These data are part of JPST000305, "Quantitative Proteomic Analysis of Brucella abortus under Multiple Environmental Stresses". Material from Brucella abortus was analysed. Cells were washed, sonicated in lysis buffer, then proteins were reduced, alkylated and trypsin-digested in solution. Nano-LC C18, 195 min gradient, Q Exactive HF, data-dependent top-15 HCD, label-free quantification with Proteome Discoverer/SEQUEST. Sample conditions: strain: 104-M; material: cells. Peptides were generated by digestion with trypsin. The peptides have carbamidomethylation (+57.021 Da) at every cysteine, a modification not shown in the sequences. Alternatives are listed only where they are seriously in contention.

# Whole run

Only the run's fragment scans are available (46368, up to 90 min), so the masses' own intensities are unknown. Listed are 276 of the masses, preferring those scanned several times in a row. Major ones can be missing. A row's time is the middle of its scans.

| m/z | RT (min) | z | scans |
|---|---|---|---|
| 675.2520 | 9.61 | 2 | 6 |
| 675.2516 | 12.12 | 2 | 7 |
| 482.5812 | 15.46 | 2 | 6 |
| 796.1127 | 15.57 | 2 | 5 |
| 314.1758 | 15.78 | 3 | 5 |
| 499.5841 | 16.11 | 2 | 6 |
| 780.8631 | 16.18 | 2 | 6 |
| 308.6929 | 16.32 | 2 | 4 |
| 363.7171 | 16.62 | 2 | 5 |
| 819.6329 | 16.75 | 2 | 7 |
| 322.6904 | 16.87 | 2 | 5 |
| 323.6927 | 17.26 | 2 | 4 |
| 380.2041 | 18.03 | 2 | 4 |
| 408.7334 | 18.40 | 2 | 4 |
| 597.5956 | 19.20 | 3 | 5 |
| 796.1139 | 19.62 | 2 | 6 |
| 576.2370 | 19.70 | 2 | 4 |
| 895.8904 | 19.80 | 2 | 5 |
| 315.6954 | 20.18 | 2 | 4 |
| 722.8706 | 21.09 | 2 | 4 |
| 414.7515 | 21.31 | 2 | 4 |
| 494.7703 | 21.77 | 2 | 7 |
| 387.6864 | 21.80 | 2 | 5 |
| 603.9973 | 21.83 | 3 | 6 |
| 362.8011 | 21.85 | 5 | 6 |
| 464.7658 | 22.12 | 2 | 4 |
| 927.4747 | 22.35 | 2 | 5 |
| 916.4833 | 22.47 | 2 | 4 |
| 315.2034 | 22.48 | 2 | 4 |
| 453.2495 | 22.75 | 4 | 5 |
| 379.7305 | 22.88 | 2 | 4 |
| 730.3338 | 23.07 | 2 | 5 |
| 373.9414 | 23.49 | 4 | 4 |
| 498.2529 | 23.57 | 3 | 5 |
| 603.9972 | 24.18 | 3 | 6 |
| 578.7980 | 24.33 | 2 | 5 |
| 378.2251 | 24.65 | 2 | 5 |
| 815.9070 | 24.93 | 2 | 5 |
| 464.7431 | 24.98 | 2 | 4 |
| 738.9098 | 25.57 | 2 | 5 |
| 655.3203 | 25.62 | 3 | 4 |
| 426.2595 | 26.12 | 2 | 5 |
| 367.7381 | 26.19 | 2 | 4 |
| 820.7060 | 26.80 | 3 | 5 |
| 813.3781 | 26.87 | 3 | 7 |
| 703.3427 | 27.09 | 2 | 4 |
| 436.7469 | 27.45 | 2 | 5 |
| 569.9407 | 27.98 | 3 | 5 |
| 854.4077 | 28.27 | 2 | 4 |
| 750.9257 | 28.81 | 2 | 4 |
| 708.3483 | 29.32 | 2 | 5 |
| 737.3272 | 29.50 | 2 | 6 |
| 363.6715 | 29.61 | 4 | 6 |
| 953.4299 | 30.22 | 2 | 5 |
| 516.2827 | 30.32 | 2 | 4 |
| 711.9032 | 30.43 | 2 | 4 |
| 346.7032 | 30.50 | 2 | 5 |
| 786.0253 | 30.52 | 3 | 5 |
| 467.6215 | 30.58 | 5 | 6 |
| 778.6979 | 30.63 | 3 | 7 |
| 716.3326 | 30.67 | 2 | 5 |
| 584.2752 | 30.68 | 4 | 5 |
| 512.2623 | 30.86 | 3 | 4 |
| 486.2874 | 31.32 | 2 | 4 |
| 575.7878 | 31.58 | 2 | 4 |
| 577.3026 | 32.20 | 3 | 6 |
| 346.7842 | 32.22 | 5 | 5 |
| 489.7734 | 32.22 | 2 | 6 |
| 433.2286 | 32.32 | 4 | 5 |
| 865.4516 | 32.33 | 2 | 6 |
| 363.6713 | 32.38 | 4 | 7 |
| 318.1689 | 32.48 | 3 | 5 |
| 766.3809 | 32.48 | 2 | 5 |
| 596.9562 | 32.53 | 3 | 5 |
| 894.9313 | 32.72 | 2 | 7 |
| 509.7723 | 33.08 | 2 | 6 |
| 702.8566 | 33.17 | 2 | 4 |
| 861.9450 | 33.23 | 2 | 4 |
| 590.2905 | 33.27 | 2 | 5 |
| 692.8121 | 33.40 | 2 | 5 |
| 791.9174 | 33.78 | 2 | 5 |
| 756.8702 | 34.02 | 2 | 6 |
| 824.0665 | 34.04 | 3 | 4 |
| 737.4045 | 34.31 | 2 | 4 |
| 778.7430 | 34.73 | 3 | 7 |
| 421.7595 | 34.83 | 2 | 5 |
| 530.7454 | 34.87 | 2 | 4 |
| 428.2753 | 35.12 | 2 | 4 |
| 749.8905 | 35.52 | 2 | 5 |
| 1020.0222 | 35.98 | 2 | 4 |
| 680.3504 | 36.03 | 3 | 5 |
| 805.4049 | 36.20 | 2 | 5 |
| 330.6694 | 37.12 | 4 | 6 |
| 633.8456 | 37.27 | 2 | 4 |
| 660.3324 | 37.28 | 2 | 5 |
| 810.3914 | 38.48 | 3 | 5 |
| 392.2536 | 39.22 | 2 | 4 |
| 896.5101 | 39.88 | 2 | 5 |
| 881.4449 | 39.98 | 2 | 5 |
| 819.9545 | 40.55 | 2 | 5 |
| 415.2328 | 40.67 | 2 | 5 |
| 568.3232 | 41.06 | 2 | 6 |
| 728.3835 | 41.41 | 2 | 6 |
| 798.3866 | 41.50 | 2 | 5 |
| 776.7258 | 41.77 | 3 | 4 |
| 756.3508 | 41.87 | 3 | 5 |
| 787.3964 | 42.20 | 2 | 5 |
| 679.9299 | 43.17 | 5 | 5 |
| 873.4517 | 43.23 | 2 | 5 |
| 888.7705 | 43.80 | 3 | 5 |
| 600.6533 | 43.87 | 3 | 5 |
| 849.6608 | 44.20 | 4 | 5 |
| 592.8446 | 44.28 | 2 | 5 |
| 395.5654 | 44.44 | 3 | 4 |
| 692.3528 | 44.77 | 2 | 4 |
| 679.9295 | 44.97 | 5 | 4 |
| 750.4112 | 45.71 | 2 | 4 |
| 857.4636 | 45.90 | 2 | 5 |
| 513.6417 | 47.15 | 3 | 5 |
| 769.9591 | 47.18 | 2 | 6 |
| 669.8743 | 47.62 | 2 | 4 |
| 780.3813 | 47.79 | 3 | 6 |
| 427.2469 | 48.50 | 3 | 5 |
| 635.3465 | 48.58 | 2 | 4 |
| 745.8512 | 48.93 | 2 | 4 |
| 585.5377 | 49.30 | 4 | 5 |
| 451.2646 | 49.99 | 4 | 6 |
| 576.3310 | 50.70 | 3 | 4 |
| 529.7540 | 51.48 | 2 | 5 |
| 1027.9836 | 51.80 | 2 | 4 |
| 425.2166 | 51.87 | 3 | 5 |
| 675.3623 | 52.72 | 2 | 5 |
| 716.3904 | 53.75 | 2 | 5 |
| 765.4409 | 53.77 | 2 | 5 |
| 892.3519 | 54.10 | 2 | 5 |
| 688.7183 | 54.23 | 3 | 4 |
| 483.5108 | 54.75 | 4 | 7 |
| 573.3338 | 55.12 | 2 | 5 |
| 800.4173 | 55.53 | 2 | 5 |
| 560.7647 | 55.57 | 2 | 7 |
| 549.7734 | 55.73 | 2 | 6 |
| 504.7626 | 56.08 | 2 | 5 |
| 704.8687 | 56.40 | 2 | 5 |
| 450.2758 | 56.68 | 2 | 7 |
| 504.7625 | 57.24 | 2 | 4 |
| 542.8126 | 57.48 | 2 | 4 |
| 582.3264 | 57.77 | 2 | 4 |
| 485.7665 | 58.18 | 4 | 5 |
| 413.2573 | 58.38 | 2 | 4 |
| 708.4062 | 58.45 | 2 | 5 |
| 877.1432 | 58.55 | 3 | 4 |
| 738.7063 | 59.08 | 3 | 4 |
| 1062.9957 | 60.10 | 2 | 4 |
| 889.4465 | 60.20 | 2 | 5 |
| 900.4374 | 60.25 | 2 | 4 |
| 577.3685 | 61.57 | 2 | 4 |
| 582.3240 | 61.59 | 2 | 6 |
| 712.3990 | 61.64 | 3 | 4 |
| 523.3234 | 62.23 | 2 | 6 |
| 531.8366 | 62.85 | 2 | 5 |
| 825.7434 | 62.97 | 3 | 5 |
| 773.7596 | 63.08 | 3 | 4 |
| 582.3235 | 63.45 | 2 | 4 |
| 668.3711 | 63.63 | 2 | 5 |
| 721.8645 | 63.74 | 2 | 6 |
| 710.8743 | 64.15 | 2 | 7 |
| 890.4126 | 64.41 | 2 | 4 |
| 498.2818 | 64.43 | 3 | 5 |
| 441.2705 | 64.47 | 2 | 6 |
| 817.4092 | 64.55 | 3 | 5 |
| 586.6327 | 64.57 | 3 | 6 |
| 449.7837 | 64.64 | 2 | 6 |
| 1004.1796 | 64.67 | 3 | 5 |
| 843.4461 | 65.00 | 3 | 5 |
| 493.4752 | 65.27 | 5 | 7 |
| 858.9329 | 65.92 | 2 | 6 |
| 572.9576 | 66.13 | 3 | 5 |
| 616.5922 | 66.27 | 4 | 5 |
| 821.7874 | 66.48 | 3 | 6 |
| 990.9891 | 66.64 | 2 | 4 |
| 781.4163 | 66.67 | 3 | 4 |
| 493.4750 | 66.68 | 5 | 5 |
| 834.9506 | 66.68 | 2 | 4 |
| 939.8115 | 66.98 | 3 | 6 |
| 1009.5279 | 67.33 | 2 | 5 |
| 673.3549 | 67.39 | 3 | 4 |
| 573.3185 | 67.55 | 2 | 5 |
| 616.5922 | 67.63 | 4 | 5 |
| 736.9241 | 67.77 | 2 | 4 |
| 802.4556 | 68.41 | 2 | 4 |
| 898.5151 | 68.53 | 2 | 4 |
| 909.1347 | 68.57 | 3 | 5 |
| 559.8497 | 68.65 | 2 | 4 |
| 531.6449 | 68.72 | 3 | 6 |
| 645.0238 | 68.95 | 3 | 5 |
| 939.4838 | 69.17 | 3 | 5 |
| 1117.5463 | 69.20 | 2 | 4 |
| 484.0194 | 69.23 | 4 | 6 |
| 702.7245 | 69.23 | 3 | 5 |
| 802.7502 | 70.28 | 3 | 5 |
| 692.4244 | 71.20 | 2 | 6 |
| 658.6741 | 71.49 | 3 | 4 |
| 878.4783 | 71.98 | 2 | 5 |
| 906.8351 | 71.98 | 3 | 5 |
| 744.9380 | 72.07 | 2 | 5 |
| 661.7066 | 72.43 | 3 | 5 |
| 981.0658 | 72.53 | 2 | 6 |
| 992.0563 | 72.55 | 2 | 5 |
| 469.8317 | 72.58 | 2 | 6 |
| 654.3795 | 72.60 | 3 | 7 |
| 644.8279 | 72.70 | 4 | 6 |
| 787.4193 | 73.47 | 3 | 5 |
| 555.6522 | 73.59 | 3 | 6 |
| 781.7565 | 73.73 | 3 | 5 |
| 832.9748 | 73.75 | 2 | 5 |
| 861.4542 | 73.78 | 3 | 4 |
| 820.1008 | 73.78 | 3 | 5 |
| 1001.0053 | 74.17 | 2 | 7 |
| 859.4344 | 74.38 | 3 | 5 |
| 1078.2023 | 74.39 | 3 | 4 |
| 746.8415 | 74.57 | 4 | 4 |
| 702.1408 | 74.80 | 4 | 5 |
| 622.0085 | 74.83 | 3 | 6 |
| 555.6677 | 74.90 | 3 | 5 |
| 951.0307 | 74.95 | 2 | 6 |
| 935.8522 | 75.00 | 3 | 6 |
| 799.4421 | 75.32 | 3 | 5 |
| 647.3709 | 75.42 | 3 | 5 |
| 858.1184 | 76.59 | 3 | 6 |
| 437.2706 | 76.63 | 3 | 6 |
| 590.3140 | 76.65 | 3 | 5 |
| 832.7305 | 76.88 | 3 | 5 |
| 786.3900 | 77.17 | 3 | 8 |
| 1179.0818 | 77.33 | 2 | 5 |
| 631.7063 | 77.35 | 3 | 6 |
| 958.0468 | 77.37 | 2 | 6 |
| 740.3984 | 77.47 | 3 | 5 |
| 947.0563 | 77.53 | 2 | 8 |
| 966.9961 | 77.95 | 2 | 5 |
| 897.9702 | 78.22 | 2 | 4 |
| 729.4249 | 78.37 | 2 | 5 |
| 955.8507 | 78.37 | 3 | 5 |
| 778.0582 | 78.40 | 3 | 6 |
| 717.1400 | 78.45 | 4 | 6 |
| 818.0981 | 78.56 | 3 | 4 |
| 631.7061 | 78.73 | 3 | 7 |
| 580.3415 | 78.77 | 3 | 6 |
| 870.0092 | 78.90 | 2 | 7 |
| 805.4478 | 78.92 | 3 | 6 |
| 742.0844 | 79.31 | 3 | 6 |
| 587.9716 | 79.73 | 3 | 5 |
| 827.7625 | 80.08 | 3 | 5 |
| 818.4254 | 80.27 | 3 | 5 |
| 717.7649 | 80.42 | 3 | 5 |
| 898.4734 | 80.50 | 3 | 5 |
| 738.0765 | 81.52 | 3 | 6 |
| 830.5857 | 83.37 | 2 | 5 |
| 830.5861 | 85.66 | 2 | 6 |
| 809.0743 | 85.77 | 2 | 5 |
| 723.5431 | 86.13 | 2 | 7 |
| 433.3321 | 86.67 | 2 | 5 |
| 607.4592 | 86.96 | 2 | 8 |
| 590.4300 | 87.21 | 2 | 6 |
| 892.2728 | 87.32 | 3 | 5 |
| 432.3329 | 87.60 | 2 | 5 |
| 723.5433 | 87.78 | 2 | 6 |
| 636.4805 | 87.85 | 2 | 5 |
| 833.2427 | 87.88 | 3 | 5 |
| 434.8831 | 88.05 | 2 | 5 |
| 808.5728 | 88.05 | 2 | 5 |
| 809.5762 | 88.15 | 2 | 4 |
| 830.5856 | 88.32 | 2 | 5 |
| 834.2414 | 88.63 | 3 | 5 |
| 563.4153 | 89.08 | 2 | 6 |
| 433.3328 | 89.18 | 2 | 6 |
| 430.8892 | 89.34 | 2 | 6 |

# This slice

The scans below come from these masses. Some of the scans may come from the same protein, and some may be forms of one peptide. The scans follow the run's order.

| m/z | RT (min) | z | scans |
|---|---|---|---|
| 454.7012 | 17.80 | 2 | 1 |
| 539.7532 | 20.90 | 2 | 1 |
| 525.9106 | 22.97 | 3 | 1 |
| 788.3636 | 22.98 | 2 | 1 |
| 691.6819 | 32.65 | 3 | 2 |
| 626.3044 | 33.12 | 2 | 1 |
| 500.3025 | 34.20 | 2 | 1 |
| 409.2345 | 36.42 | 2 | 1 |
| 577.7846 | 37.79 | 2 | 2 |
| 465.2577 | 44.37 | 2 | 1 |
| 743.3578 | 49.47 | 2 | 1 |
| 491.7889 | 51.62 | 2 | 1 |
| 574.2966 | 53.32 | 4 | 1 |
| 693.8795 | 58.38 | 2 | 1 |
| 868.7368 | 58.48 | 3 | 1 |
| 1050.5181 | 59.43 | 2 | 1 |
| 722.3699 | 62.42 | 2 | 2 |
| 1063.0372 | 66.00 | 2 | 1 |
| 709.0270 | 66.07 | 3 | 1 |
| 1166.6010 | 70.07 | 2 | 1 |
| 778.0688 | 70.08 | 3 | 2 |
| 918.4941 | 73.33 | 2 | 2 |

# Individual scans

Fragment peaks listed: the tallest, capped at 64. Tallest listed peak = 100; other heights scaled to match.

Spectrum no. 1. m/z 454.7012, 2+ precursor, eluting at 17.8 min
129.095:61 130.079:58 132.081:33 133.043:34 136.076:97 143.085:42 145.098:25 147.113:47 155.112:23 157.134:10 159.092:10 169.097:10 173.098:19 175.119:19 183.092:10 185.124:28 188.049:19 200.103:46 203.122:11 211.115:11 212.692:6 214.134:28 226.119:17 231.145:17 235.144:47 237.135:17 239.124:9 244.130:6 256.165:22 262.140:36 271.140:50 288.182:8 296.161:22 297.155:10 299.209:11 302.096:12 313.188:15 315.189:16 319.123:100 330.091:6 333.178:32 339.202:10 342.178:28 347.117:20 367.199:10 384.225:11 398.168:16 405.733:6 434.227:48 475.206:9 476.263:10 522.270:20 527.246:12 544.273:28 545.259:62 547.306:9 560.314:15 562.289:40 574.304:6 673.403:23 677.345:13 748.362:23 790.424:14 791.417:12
Matched peaks: y1+ +K = 147.113; y2+ +D = 262.140; y3+ +A = 333.178; y4+ +T = 434.227; y5+ +Q = 562.289; y6+ +W = 748.362; b2+ +CW = 347.117; y2-H2O+ = 244.130; y5-H2O+ = 544.273; y5-NH3+ = 545.259; a1+ = 133.043; a2+ = 319.123; W immonium = 159.092
Possible identities:
* CWQTADK: 99%

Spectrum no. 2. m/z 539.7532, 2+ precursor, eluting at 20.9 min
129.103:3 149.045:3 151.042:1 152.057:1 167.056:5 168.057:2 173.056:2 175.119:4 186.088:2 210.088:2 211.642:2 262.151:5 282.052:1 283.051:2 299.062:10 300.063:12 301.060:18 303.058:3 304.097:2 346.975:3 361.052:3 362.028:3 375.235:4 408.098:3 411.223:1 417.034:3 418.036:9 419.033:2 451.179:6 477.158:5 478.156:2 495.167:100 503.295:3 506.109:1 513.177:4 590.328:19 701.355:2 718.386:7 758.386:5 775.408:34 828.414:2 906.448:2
Matched peaks: y1+ +R = 175.119; y2+ +S = 262.151; y3+ +L = 375.235; y4+ +Q = 503.295; y5+ +S = 590.328; y6+ +Q = 718.386; y7+ +G = 775.408; y8+ +M = 906.448; b2+ +DG = 173.056; b3+ +M = 304.097; y6-NH3+ = 701.355; y7-NH3+ = 758.386
Possible identities:
* DGMGQSQLSR: 99%

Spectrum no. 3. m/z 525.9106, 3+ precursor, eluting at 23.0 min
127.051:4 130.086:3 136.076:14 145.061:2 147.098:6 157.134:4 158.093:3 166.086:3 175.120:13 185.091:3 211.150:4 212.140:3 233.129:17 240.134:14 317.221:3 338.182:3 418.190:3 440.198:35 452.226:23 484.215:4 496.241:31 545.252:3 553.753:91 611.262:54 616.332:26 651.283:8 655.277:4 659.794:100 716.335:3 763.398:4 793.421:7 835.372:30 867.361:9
Matched peaks: y1+ +R = 175.120; y2+ +Y = 338.182; y3+ +N = 452.226; y7+ = 835.372; y7++ = 418.190; y8++ +R = 496.241; y9++ +D = 553.753; y10++ +D = 611.262; y11++ +P = 659.794; y11+++ = 440.198; y12++ +L = 716.335; b2+ +GS = 145.061; y1-NH3+ = 158.093; y11-NH3++ = 651.283; b2-H2O+ = 127.051; b3-H2O+ = 240.134; internal PDDR = 484.215; Y immonium = 136.076
Possible identities:
* GSLPDDRPGNDNYR: 99%

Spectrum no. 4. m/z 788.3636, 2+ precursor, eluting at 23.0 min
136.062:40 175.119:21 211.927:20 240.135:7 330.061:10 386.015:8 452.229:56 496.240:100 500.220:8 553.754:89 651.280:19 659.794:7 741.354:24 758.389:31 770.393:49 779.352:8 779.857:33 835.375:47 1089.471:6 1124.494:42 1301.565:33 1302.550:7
Same neutral mass as scan 3, at another charge and at about the same time. The peaks in common include that scan's y1+, y3+, y7+, y8++, y9++ and y11++.
Matched peaks: y1+ +R = 175.119; y3+ +NY = 452.229; y7+ = 835.375; y8++ +R = 496.240; y9++ +D = 553.754; y11++ +PD = 659.794; b7+ = 741.354; b11+ = 1124.494; y9-NH3+ = 1089.471; y11-NH3+ = 1301.565; y11-NH3++ = 651.280; b3-H2O+ = 240.135; prec-H2O++ = 779.352; prec-NH3++ = 779.857
Possible identities:
* GSLPDDRPGNDNYR: 90%

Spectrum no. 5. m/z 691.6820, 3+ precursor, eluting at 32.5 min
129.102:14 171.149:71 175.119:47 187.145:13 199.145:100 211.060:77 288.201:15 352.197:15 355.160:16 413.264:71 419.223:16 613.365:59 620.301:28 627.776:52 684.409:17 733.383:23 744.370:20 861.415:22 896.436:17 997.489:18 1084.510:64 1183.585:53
Matched peaks: y1+ +R = 175.119; y2+ +I = 288.201; y5+ +PDI = 613.365; y6+ +A = 684.409; y15++ = 744.370; y17++ +SF = 861.415; y18+++ +H = 620.301; b3+ +TIH = 352.197; a2+ = 187.145
Possible identities:
* TIHSFHTEGAGGGHAPDIIR: 90%
Further peaks fit a co-eluting peptide: VVVSTYQSVSGAGK, 2+, precursor 691.37. Ions: b2+ = 199.145; y5+ = 419.223; y8+ = 733.383; y10+ = 997.489; y12+ = 1183.585

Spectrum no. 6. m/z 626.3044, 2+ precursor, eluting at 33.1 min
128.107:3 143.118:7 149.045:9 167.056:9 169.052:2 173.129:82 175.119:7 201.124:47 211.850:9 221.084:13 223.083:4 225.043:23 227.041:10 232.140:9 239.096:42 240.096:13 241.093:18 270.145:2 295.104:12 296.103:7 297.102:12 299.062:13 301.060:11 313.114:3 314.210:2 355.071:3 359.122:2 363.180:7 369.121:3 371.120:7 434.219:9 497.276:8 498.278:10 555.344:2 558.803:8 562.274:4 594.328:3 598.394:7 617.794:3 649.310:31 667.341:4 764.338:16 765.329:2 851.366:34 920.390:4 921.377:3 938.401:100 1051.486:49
Matched peaks: y1+ +R = 175.119; y2+ +G = 232.140; y3+ +M = 363.180; y4+ +A = 434.219; y5+ +Q = 562.274; y6+ +S = 649.310; y7+ +D = 764.338; y8+ +S = 851.366; y9+ +S = 938.401; y10+ +I = 1051.486; b2+ +SI = 201.124; b3+ +I = 314.210; y9-H2O+ = 920.390; y9-NH3+ = 921.377; a2+ = 173.129; prec-NH3++ = 617.794
Possible identities:
* SIISSDSQAMGR: 99%

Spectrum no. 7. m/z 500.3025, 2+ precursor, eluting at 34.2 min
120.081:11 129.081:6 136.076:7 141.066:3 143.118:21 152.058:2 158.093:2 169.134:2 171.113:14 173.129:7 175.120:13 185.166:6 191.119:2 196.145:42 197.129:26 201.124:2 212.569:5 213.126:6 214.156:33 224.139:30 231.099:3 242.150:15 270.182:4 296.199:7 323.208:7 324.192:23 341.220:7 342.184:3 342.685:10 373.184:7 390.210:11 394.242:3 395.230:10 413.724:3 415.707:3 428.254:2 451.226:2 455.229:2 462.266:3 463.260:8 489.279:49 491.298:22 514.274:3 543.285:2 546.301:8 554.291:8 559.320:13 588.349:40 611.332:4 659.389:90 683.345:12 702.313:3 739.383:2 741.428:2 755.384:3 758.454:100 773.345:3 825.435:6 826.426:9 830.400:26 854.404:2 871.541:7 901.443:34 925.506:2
Matched peaks: y1+ +R = 175.120; y3+ +NT = 390.210; y4+ +V = 489.279; y5+ +V = 588.349; y6+ +A = 659.389; y7+ +V = 758.454; y8+ +L = 871.541; b2+ +QL = 242.150; b3+ +V = 341.220; y1-NH3+ = 158.093; y3-NH3+ = 373.184; y7-NH3+ = 741.428; b2-H2O+ = 224.139; b3-H2O+ = 323.208; b3-NH3+ = 324.192; b4-H2O+ = 394.242; b4-NH3+ = 395.230; a2+ = 214.156; prec-H2O++ = 491.298; internal VA-CO = 143.118; internal VA = 171.113; internal VAV = 270.182
Possible identities:
* QLVAVVNTR: 99%

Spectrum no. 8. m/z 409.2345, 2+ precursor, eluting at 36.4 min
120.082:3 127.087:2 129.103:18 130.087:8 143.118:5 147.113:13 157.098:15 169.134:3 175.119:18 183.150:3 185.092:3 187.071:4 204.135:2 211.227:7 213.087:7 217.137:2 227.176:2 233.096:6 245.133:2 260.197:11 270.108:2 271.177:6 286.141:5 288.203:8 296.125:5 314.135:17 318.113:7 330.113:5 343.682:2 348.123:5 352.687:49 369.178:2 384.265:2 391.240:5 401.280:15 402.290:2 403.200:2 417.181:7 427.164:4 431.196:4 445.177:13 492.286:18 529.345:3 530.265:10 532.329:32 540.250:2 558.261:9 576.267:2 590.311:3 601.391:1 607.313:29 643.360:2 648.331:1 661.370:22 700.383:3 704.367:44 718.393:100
Matched peaks: y1+ +R = 175.119; y2+ +I = 288.203; y4+ +MI = 532.329; y5+ +E = 661.370; y6+ +G = 718.393; b2+ +VG = 157.098; b3+ +E = 286.141; b4+ +M = 417.181; b5+ +I = 530.265; y2-NH3+ = 271.177; y3-NH3+ = 384.265; y6-H2O+ = 700.383; a2+ = 129.103; internal GE = 187.071; internal MI-CO = 217.137; internal II = 227.176; internal MI = 245.133; internal GEM = 318.113; internal GEMI = 431.196
Possible identities:
* VGEMIIR: 99%

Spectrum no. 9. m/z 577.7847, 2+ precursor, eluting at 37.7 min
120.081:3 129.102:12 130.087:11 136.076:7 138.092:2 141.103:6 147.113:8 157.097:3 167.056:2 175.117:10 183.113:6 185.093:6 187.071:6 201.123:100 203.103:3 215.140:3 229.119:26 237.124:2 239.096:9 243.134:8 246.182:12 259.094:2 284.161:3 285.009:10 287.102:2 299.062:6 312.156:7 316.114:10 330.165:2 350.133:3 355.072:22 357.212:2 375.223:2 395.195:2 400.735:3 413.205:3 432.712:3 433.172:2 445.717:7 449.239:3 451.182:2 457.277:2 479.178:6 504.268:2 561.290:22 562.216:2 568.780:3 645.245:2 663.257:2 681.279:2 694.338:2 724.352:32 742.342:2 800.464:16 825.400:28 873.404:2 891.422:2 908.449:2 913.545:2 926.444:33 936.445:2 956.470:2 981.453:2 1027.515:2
Matched peaks: y1+ +K = 147.113; y2+ +V = 246.182; y3+ +E = 375.223; y4+ +E = 504.268; y5+ +G = 561.290; y6+ +Y = 724.352; y7+ +T = 825.400; y7++ = 413.205; y8+ +T = 926.444; b2+ +DL = 229.119; b3+ +T = 330.165; y1-H2O+ = 129.102; y1-NH3+ = 130.087; y3-H2O+ = 357.212; y8-H2O+ = 908.449; b3-H2O+ = 312.156; a2+ = 201.123; prec-H2O++ = 568.780; internal TT-H2O = 185.093; internal GE = 187.071; internal TT = 203.103; internal LT = 215.140; internal EE = 259.094; internal GEE = 316.114; internal YGE = 350.133; internal TYGE = 451.182; internal YGEE = 479.178; Y immonium = 136.076
Possible identities:
* DLTTYGEEVK: 99%

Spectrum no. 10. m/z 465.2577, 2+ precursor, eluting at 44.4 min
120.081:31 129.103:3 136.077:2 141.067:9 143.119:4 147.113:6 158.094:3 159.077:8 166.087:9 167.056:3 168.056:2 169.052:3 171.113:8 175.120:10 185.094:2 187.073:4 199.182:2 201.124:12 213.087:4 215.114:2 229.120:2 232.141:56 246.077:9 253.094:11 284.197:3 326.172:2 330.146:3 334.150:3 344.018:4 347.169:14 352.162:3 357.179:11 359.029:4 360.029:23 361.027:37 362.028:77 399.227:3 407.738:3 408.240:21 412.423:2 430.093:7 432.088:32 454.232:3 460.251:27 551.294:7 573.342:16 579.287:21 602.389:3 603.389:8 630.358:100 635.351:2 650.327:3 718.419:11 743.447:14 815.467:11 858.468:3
Matched peaks: y1+ +R = 175.120; y2+ +G = 232.141; y3+ +D = 347.169; y4+ +L = 460.251; y5+ +L = 573.342; y6+ +G = 630.358; y7+ +I = 743.447; y8+ +D = 858.468; b2+ +AD = 187.073; b4+ +IG = 357.179; y1-NH3+ = 158.094; y2-NH3+ = 215.114; y3-NH3+ = 330.146; a2+ = 159.077; internal IGL = 284.197; internal DIGL = 399.227
Possible identities:
* ADIGLLDGR: 99%

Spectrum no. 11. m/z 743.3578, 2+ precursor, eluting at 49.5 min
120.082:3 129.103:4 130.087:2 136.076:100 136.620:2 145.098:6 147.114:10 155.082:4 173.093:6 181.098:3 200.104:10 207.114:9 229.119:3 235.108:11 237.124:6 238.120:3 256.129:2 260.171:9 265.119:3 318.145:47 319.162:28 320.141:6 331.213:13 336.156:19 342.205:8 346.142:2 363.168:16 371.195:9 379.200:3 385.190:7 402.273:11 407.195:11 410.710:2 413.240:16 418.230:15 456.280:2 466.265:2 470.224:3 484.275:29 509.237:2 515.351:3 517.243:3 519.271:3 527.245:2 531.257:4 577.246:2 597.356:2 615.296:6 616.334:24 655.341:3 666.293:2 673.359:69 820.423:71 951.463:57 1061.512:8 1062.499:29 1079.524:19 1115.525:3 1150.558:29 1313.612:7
Matched peaks: y1+ +K = 147.114; y3+ +GD = 319.162; y4+ +V = 418.230; y6+ +PT = 616.334; y7+ +G = 673.359; y8+ +F = 820.423; y8++ = 410.710; y9+ +M = 951.463; y10+ +Q = 1079.524; y11+ +A = 1150.558; y12+ +Y = 1313.612; b2+ +AT = 173.093; b3+ +Y = 336.156; b4+ +A = 407.195; b6+ +QM = 666.293; y1-H2O+ = 129.103; y1-NH3+ = 130.087; y7-H2O+ = 655.341; y10-H2O+ = 1061.512; y10-NH3+ = 1062.499; y10-H2O++ = 531.257; b2-H2O+ = 155.082; b3-H2O+ = 318.145; b5-H2O+ = 517.243; a2+ = 145.098; a4+ = 379.200; internal AQ = 200.104; internal YA-CO = 207.114; internal YA = 235.108; internal TY-CO = 237.124; internal GPT-H2O = 238.120; internal GPT = 256.129; internal TY = 265.119; internal YAQ = 363.168; internal PTVGD = 470.224; F immonium = 120.082; Y immonium = 136.076
Possible identities:
* ATYAQMFGPTVGDK: 99%

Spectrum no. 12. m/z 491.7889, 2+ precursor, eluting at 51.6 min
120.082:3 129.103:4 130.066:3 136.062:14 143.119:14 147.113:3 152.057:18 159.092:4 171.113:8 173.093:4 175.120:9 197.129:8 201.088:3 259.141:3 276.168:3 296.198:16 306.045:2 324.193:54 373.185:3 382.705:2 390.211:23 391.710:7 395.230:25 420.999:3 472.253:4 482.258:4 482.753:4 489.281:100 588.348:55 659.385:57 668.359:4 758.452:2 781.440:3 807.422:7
Compared with scan 7, this peptide measures about 17.03 Da lighter. The peaks in common include scan 7's y1+, y3+, y4+, y5+, y6+ and y7+. Shifted by that mass: scan 7's b3+ to 324.193.
Matched peaks: y1+ +R = 175.120; y2+ +T = 276.168; y3+ +N = 390.211; y4+ +V = 489.281; y5+ +V = 588.348; y6+ +A = 659.385; y7+ +V = 758.452; b3+ +[Gln->pyro-Glu]-QLV = 324.193; b4+ +A = 395.230; y2-NH3+ = 259.141; y3-NH3+ = 373.185; y4-NH3+ = 472.253; a2+ = 197.129; a3+ = 296.198; internal VA-CO = 143.119; internal VA = 171.113
Possible identities:
* [Gln->pyro-Glu]-QLVAVVNTR: 99%

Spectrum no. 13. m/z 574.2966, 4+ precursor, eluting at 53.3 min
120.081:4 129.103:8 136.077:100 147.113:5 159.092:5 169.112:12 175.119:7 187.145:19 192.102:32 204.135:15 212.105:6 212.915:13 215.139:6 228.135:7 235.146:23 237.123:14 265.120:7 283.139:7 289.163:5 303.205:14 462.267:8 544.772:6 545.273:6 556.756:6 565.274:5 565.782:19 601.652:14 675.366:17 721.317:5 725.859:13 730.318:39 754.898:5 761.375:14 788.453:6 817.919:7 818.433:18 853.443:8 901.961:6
Matched peaks: y1+ +K = 147.113; y2+ +G = 204.135; y3+ +V = 303.205; y7+ = 675.366; y8+ +I = 788.453; y14++ = 725.859; y15++ +A = 761.375; y16++ +I = 817.919; y17++ +A = 853.443; y18++ +P = 901.961; y18+++ = 601.652; b2+ +YT = 265.120; y1-H2O+ = 129.103; a2+ = 237.123; internal TI-CO = 187.145; internal NP = 212.105; internal TI = 215.139; internal IN = 228.135; internal NPA = 283.139; Y immonium = 136.077
Possible identities:
* YTINPAIAHGMAHEIGSVEVGK: 99%

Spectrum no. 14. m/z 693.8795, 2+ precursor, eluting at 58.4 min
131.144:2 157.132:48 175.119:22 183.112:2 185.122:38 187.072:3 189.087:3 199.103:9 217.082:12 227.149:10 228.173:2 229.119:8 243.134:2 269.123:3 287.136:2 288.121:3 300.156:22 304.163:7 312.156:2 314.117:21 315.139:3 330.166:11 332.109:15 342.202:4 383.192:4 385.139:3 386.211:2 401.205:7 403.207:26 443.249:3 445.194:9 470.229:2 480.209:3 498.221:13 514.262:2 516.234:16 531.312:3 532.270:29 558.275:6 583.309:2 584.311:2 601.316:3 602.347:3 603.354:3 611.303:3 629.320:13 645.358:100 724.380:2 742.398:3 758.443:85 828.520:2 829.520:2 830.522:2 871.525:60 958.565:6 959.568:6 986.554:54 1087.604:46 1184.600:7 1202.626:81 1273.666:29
Matched peaks: y1+ +R = 175.119; y2+ +E = 304.163; y4+ +EV = 532.270; y5+ +I = 645.358; y6+ +I = 758.443; y7+ +L = 871.525; y8+ +D = 986.554; y9+ +T = 1087.604; y10+ +D = 1202.626; y11+ +A = 1273.666; b3+ +LAD = 300.156; b4+ +T = 401.205; b5+ +D = 516.234; b6+ +L = 629.320; b7+ +I = 742.398; y2-NH3+ = 287.136; y4-H2O+ = 514.262; b4-H2O+ = 383.192; b5-H2O+ = 498.221; b6-H2O+ = 611.303; a2+ = 157.132; internal AD = 187.072; internal DT-CO = 189.087; internal DT = 217.082; internal DL = 229.119; internal IE = 243.134; internal ADT = 288.121; internal TDL-H2O = 312.156; internal TDL = 330.166; internal DTD = 332.109; internal DLI = 342.202; internal TDLI = 443.249; internal DTDL = 445.194
Possible identities:
* LADTDLIIEVER: 99%

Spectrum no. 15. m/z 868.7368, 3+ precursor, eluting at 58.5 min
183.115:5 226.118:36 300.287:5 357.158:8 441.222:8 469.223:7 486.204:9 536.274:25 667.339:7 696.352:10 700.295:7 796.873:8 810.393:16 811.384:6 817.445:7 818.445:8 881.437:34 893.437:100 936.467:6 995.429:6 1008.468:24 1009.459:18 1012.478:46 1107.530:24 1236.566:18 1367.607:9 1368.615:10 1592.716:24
Matched peaks: y5+ = 667.339; y7+ +PE = 893.437; y8+ +D = 1008.468; y9+ +V = 1107.530; y10+ +E = 1236.566; y11+ +M = 1367.607; y13+ +PQ = 1592.716; y13++ = 796.873; b4+ = 469.223; b6+ +LN = 696.352; b7+ +N = 810.393; b8+ +A = 881.437; b8++ = 441.222; b9+ +M = 1012.478; b12+ +PQM = 1368.615; b9-NH3+ = 995.429; internal PQ = 226.118; internal MPQ = 357.158; internal PQME = 486.204; internal PQMEVD = 700.295
Possible identities:
* HSMILNNAMPQMEVDPETYEVR: 99%

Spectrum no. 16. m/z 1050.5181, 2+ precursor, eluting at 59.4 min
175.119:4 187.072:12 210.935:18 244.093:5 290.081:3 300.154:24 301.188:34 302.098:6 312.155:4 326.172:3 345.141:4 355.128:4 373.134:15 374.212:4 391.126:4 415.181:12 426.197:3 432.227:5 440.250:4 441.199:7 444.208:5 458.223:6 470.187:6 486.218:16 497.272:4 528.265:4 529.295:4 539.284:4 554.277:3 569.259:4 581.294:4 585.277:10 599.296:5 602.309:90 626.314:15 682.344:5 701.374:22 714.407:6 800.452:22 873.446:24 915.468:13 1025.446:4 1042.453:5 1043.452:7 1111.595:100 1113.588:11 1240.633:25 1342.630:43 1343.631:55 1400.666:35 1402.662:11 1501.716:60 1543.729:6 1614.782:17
Matched peaks: y1+ +R = 175.119; y3+ +AQ = 374.212; y5+ +PM = 602.309; y6+ +V = 701.374; y7+ +V = 800.452; y8+ +D = 915.468; y10+ +PV = 1111.595; y11+ +E = 1240.633; y12+ +C = 1400.666; y13+ +T = 1501.716; y14+ +L = 1614.782; b2+ +AD = 187.072; b3+ +G = 244.093; b4+ +E = 373.134; b5+ +L = 486.218; b6+ +L = 599.296; y5-NH3+ = 585.277; b4-H2O+ = 355.128; b6-H2O+ = 581.294; b7-H2O+ = 682.344; a4+ = 345.141; a5+ = 458.223; internal CE = 290.081; internal GEL = 300.154; internal DGE = 302.098; internal PVD = 312.155; internal EPV = 326.172; internal TCE = 391.126; internal DGEL = 415.181; internal EPVD = 441.199
Possible identities:
* ADGELLTCEPVDVVPMAQR: 90%

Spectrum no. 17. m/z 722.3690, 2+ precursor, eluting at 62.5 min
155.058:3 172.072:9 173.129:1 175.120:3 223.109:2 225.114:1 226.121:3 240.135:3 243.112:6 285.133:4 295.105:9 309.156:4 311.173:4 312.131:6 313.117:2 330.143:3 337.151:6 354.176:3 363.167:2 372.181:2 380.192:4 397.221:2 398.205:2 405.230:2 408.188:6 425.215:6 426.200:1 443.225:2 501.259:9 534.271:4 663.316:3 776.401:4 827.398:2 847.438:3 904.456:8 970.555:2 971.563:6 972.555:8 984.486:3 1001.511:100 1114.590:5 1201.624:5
Matched peaks: y1+ +R = 175.120; y3+ +MV = 405.230; y4+ +E = 534.271; y5+ +E = 663.316; y6+ +L = 776.401; y7+ +A = 847.438; y8+ +G = 904.456; y9+ +P = 1001.511; y9++ = 501.259; y10+ +L = 1114.590; y11+ +S = 1201.624; b2+ +GN = 172.072; b3+ +A = 243.112; b4+ +S = 330.143; b5+ +L = 443.225; y9-NH3+ = 984.486; b4-H2O+ = 312.131; b4-NH3+ = 313.117; b5-H2O+ = 425.215; b5-NH3+ = 426.200; internal PGA = 226.121
Possible identities:
* GNASLPGALEEMVR: 99%

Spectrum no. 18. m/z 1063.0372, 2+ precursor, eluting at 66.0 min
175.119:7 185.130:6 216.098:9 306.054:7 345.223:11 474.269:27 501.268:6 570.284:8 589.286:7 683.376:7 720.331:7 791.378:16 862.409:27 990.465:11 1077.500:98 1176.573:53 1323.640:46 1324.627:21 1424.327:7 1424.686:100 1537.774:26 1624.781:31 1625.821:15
Matched peaks: y1+ +R = 175.119; y3+ +GL = 345.223; y4+ +E = 474.269; y5+ +D = 589.286; y6+ +M = 720.331; y7+ +A = 791.378; y8+ +A = 862.409; y9+ +Q = 990.465; y10+ +S = 1077.500; y11+ +V = 1176.573; y12+ +F = 1323.640; y13+ +T = 1424.686; y14+ +I = 1537.774; y15+ +S = 1624.781; b2+ +AL = 185.130; b5+ +TNT = 501.268; b6-H2O+ = 570.284; b7-H2O+ = 683.376; internal TN = 216.098
Possible identities:
* ALTNTSITFVSQAAMDEGLR: 99%

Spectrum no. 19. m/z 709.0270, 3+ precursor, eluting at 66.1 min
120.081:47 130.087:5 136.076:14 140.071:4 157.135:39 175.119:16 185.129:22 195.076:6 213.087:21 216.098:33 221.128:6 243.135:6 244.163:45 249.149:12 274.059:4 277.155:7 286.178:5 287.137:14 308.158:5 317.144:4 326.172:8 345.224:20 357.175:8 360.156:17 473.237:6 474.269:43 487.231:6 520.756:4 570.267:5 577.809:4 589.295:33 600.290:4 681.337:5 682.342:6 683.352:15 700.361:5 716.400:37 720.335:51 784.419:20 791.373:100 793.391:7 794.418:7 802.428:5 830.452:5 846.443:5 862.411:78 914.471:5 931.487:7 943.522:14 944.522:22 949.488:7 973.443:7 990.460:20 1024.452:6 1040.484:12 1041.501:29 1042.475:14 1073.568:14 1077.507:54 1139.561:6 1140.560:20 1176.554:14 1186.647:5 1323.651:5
Same neutral mass as scan 18, in a different charge state and at about the same time. Recurring here: that scan's y5+, y6+, y7+, y8+, y9+, y10+, y11+ and y12+.
Matched peaks: y1+ +R = 175.119; y3+ +GL = 345.224; y4+ +E = 474.269; y5+ +D = 589.295; y6+ +M = 720.335; y7+ +A = 791.373; y8+ +A = 862.411; y9+ +Q = 990.460; y10+ +S = 1077.507; y11+ +V = 1176.554; y12+ +F = 1323.651; b2+ +AL = 185.129; b3+ +T = 286.178; b8+ = 802.428; b9+ +F = 949.488; y9-NH3+ = 973.443; y9-NH3++ = 487.231; b8-H2O+ = 784.419; b9-H2O+ = 931.487; a2+ = 157.135; internal TN = 216.098; internal SQA = 287.137; internal TNT = 317.144; F immonium = 120.081
Possible identities:
* ALTNTSITFVSQAAMDEGLR: 99%

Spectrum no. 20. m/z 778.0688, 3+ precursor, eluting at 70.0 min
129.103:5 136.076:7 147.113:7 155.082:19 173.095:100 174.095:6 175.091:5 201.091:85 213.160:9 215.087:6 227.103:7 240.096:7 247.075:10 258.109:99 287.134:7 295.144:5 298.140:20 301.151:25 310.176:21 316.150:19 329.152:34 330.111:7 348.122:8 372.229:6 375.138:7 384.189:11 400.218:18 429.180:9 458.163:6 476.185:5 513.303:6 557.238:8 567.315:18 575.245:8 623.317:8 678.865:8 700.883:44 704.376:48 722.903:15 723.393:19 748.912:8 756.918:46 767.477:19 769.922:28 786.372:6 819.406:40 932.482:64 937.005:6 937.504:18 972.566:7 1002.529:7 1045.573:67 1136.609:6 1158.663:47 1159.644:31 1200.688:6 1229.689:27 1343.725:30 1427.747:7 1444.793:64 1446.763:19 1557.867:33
Matched peaks: y1+ +K = 147.113; y2+ +Y = 310.176; y5+ +SGI = 567.315; y6+ +H = 704.376; y7+ +D = 819.406; y8+ +L = 932.482; y9+ +I = 1045.573; y10+ +L = 1158.663; y11+ +A = 1229.689; y12+ +N = 1343.725; y13+ +T = 1444.793; y13++ = 722.903; y14+ +I = 1557.867; y17++ +DTV = 937.005; y18++ +M = 1002.529; b3+ +AEG = 258.109; b4+ +A = 329.152; y1-H2O+ = 129.103; y13-NH3+ = 1427.747; b3-H2O+ = 240.096; a2+ = 173.095; a4+ = 301.151; internal VI = 213.160; internal MD = 247.075; internal TNA = 287.134; internal DTV-H2O = 298.140; internal DTV = 316.150; internal MDT-H2O = 330.111; internal MDT = 348.122; internal ITNA = 400.218; Y immonium = 136.076
Possible identities:
* AEGAMDTVITNALILDHSGIYK: 99%

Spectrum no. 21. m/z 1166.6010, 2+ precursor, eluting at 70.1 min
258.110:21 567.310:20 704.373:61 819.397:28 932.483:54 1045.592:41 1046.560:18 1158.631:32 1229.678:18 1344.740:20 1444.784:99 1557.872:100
Same neutral mass as scan 20, at another charge and at about the same time. The peaks in common include scan 20's b3+, y5+, y6+, y7+, y8+, y11+, y13+ and y14+.
Matched peaks: y5+ = 567.310; y6+ +H = 704.373; y7+ +D = 819.397; y8+ +L = 932.483; y10+ +LI = 1158.631; y11+ +A = 1229.678; y13+ +TN = 1444.784; y14+ +I = 1557.872; b3+ +AEG = 258.110
Possible identities:
* AEGAMDTVITNALILDHSGIYK: 90%

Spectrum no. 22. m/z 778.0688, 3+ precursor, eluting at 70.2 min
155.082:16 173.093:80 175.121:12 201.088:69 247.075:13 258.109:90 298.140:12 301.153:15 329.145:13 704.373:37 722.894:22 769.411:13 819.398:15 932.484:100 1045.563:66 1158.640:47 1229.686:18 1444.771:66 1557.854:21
Same precursor as scan 20 and at about the same time. Recurring here: scan 20's y7+, y8+, y9+, y10+, y11+, y13+, y13++ and y14+.
Matched peaks: y6+ = 704.373; y7+ +D = 819.398; y8+ +L = 932.484; y9+ +I = 1045.563; y10+ +L = 1158.640; y11+ +A = 1229.686; y13+ +TN = 1444.771; y13++ = 722.894; y14+ +I = 1557.854; b2+ +AE = 201.088; b3+ +G = 258.109; b4+ +A = 329.145; a2+ = 173.093; internal MD = 247.075
Possible identities:
* AEGAMDTVITNALILDHSGIYK: 99%

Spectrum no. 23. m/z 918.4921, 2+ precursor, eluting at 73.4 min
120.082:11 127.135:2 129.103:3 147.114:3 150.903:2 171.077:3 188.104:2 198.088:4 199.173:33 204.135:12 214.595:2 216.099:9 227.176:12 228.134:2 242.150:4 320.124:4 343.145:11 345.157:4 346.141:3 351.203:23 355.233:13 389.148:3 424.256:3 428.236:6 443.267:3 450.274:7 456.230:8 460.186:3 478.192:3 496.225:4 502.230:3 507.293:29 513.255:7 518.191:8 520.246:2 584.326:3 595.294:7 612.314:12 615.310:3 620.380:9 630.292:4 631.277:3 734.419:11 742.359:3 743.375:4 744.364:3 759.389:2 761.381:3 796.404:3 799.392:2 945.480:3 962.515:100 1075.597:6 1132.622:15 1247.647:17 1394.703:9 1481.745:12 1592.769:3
Matched peaks: y1+ +K = 147.114; y2+ +G = 204.135; y3+ +F = 351.203; y4+ +V = 450.274; y5+ +G = 507.293; y6+ +I = 620.380; y7+ +N = 734.419; y9+ +PM = 962.515; y10+ +L = 1075.597; y11+ +G = 1132.622; y12+ +D = 1247.647; y13+ +F = 1394.703; y14+ +S = 1481.745; b2+ +LI = 227.176; b3+ +Q = 355.233; b7+ = 761.381; y1-H2O+ = 129.103; y9-NH3+ = 945.480; y15-NH3+ = 1592.769; y15-H2O++ = 796.404; b4-H2O+ = 424.256; b7-H2O+ = 743.375; b7-NH3+ = 744.364; internal QS-CO = 188.104; internal QS-H2O = 198.088; internal QS = 216.099; internal NI = 228.134; internal IQ = 242.150; internal FDG = 320.124; internal PMN = 343.145; internal LPMN = 456.230; internal QSFD = 478.192; internal PMNIGV = 612.314; F immonium = 120.082
Possible identities:
* LIQSFDGLPMNIGVFGK: 99%

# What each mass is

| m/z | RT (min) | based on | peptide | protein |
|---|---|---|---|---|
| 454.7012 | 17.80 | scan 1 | CWQTADK | ureC1 |
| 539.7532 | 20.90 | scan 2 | DGMGQSQLSR | ureC1 |
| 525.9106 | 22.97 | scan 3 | GSLPDDRPGNDNYR | ureC1 |
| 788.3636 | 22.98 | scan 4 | GSLPDDRPGNDNYR | ureC1 |
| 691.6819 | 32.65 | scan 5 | TIHSFHTEGAGGGHAPDIIR | ureC1 |
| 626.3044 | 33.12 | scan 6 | SIISSDSQAMGR | ureC1 |
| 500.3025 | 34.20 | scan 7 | QLVAVVNTR | ureC1 |
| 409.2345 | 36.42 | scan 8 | VGEMIIR | ureC1 |
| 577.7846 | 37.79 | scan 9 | DLTTYGEEVK | ureC1 |
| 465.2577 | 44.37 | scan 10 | ADIGLLDGR | ureC1 |
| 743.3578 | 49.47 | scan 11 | ATYAQMFGPTVGDK | ureC1 |
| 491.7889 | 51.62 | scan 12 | [Gln->pyro-Glu]-QLVAVVNTR | ureC1 |
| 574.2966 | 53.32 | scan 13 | YTINPAIAHGMAHEIGSVEVGK | ureC1 |
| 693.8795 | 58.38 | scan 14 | LADTDLIIEVER | ureC1 |
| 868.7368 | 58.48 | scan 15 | HSMILNNAMPQMEVDPETYEVR | ureC1 |
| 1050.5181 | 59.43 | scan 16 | ADGELLTCEPVDVVPMAQR | ureC1 |
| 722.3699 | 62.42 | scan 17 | GNASLPGALEEMVR | ureC1 |
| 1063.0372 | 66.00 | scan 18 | ALTNTSITFVSQAAMDEGLR | ureC1 |
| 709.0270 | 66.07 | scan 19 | ALTNTSITFVSQAAMDEGLR | ureC1 |
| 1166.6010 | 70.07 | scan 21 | AEGAMDTVITNALILDHSGIYK | ureC1 |
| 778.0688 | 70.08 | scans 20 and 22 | AEGAMDTVITNALILDHSGIYK | ureC1 |
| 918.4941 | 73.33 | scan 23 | LIQSFDGLPMNIGVFGK | ureC1 |

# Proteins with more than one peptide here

- Scans 1, 2, 3, 4, 5, 6, 7, 8, 9, 10, 11, 12, 13, 14, 15, 16, 17, 18, 19, 20, 21, 22 and 23: 18 peptides of Urease subunit alpha 1 (ureC1, Q93T81). These scans cover residues 8-21, 24-45, 54-94, 182-212, 269-288, 357-382, 388-401, 409-430, 485-504, 512-520 and 526-566 of its 570 residues.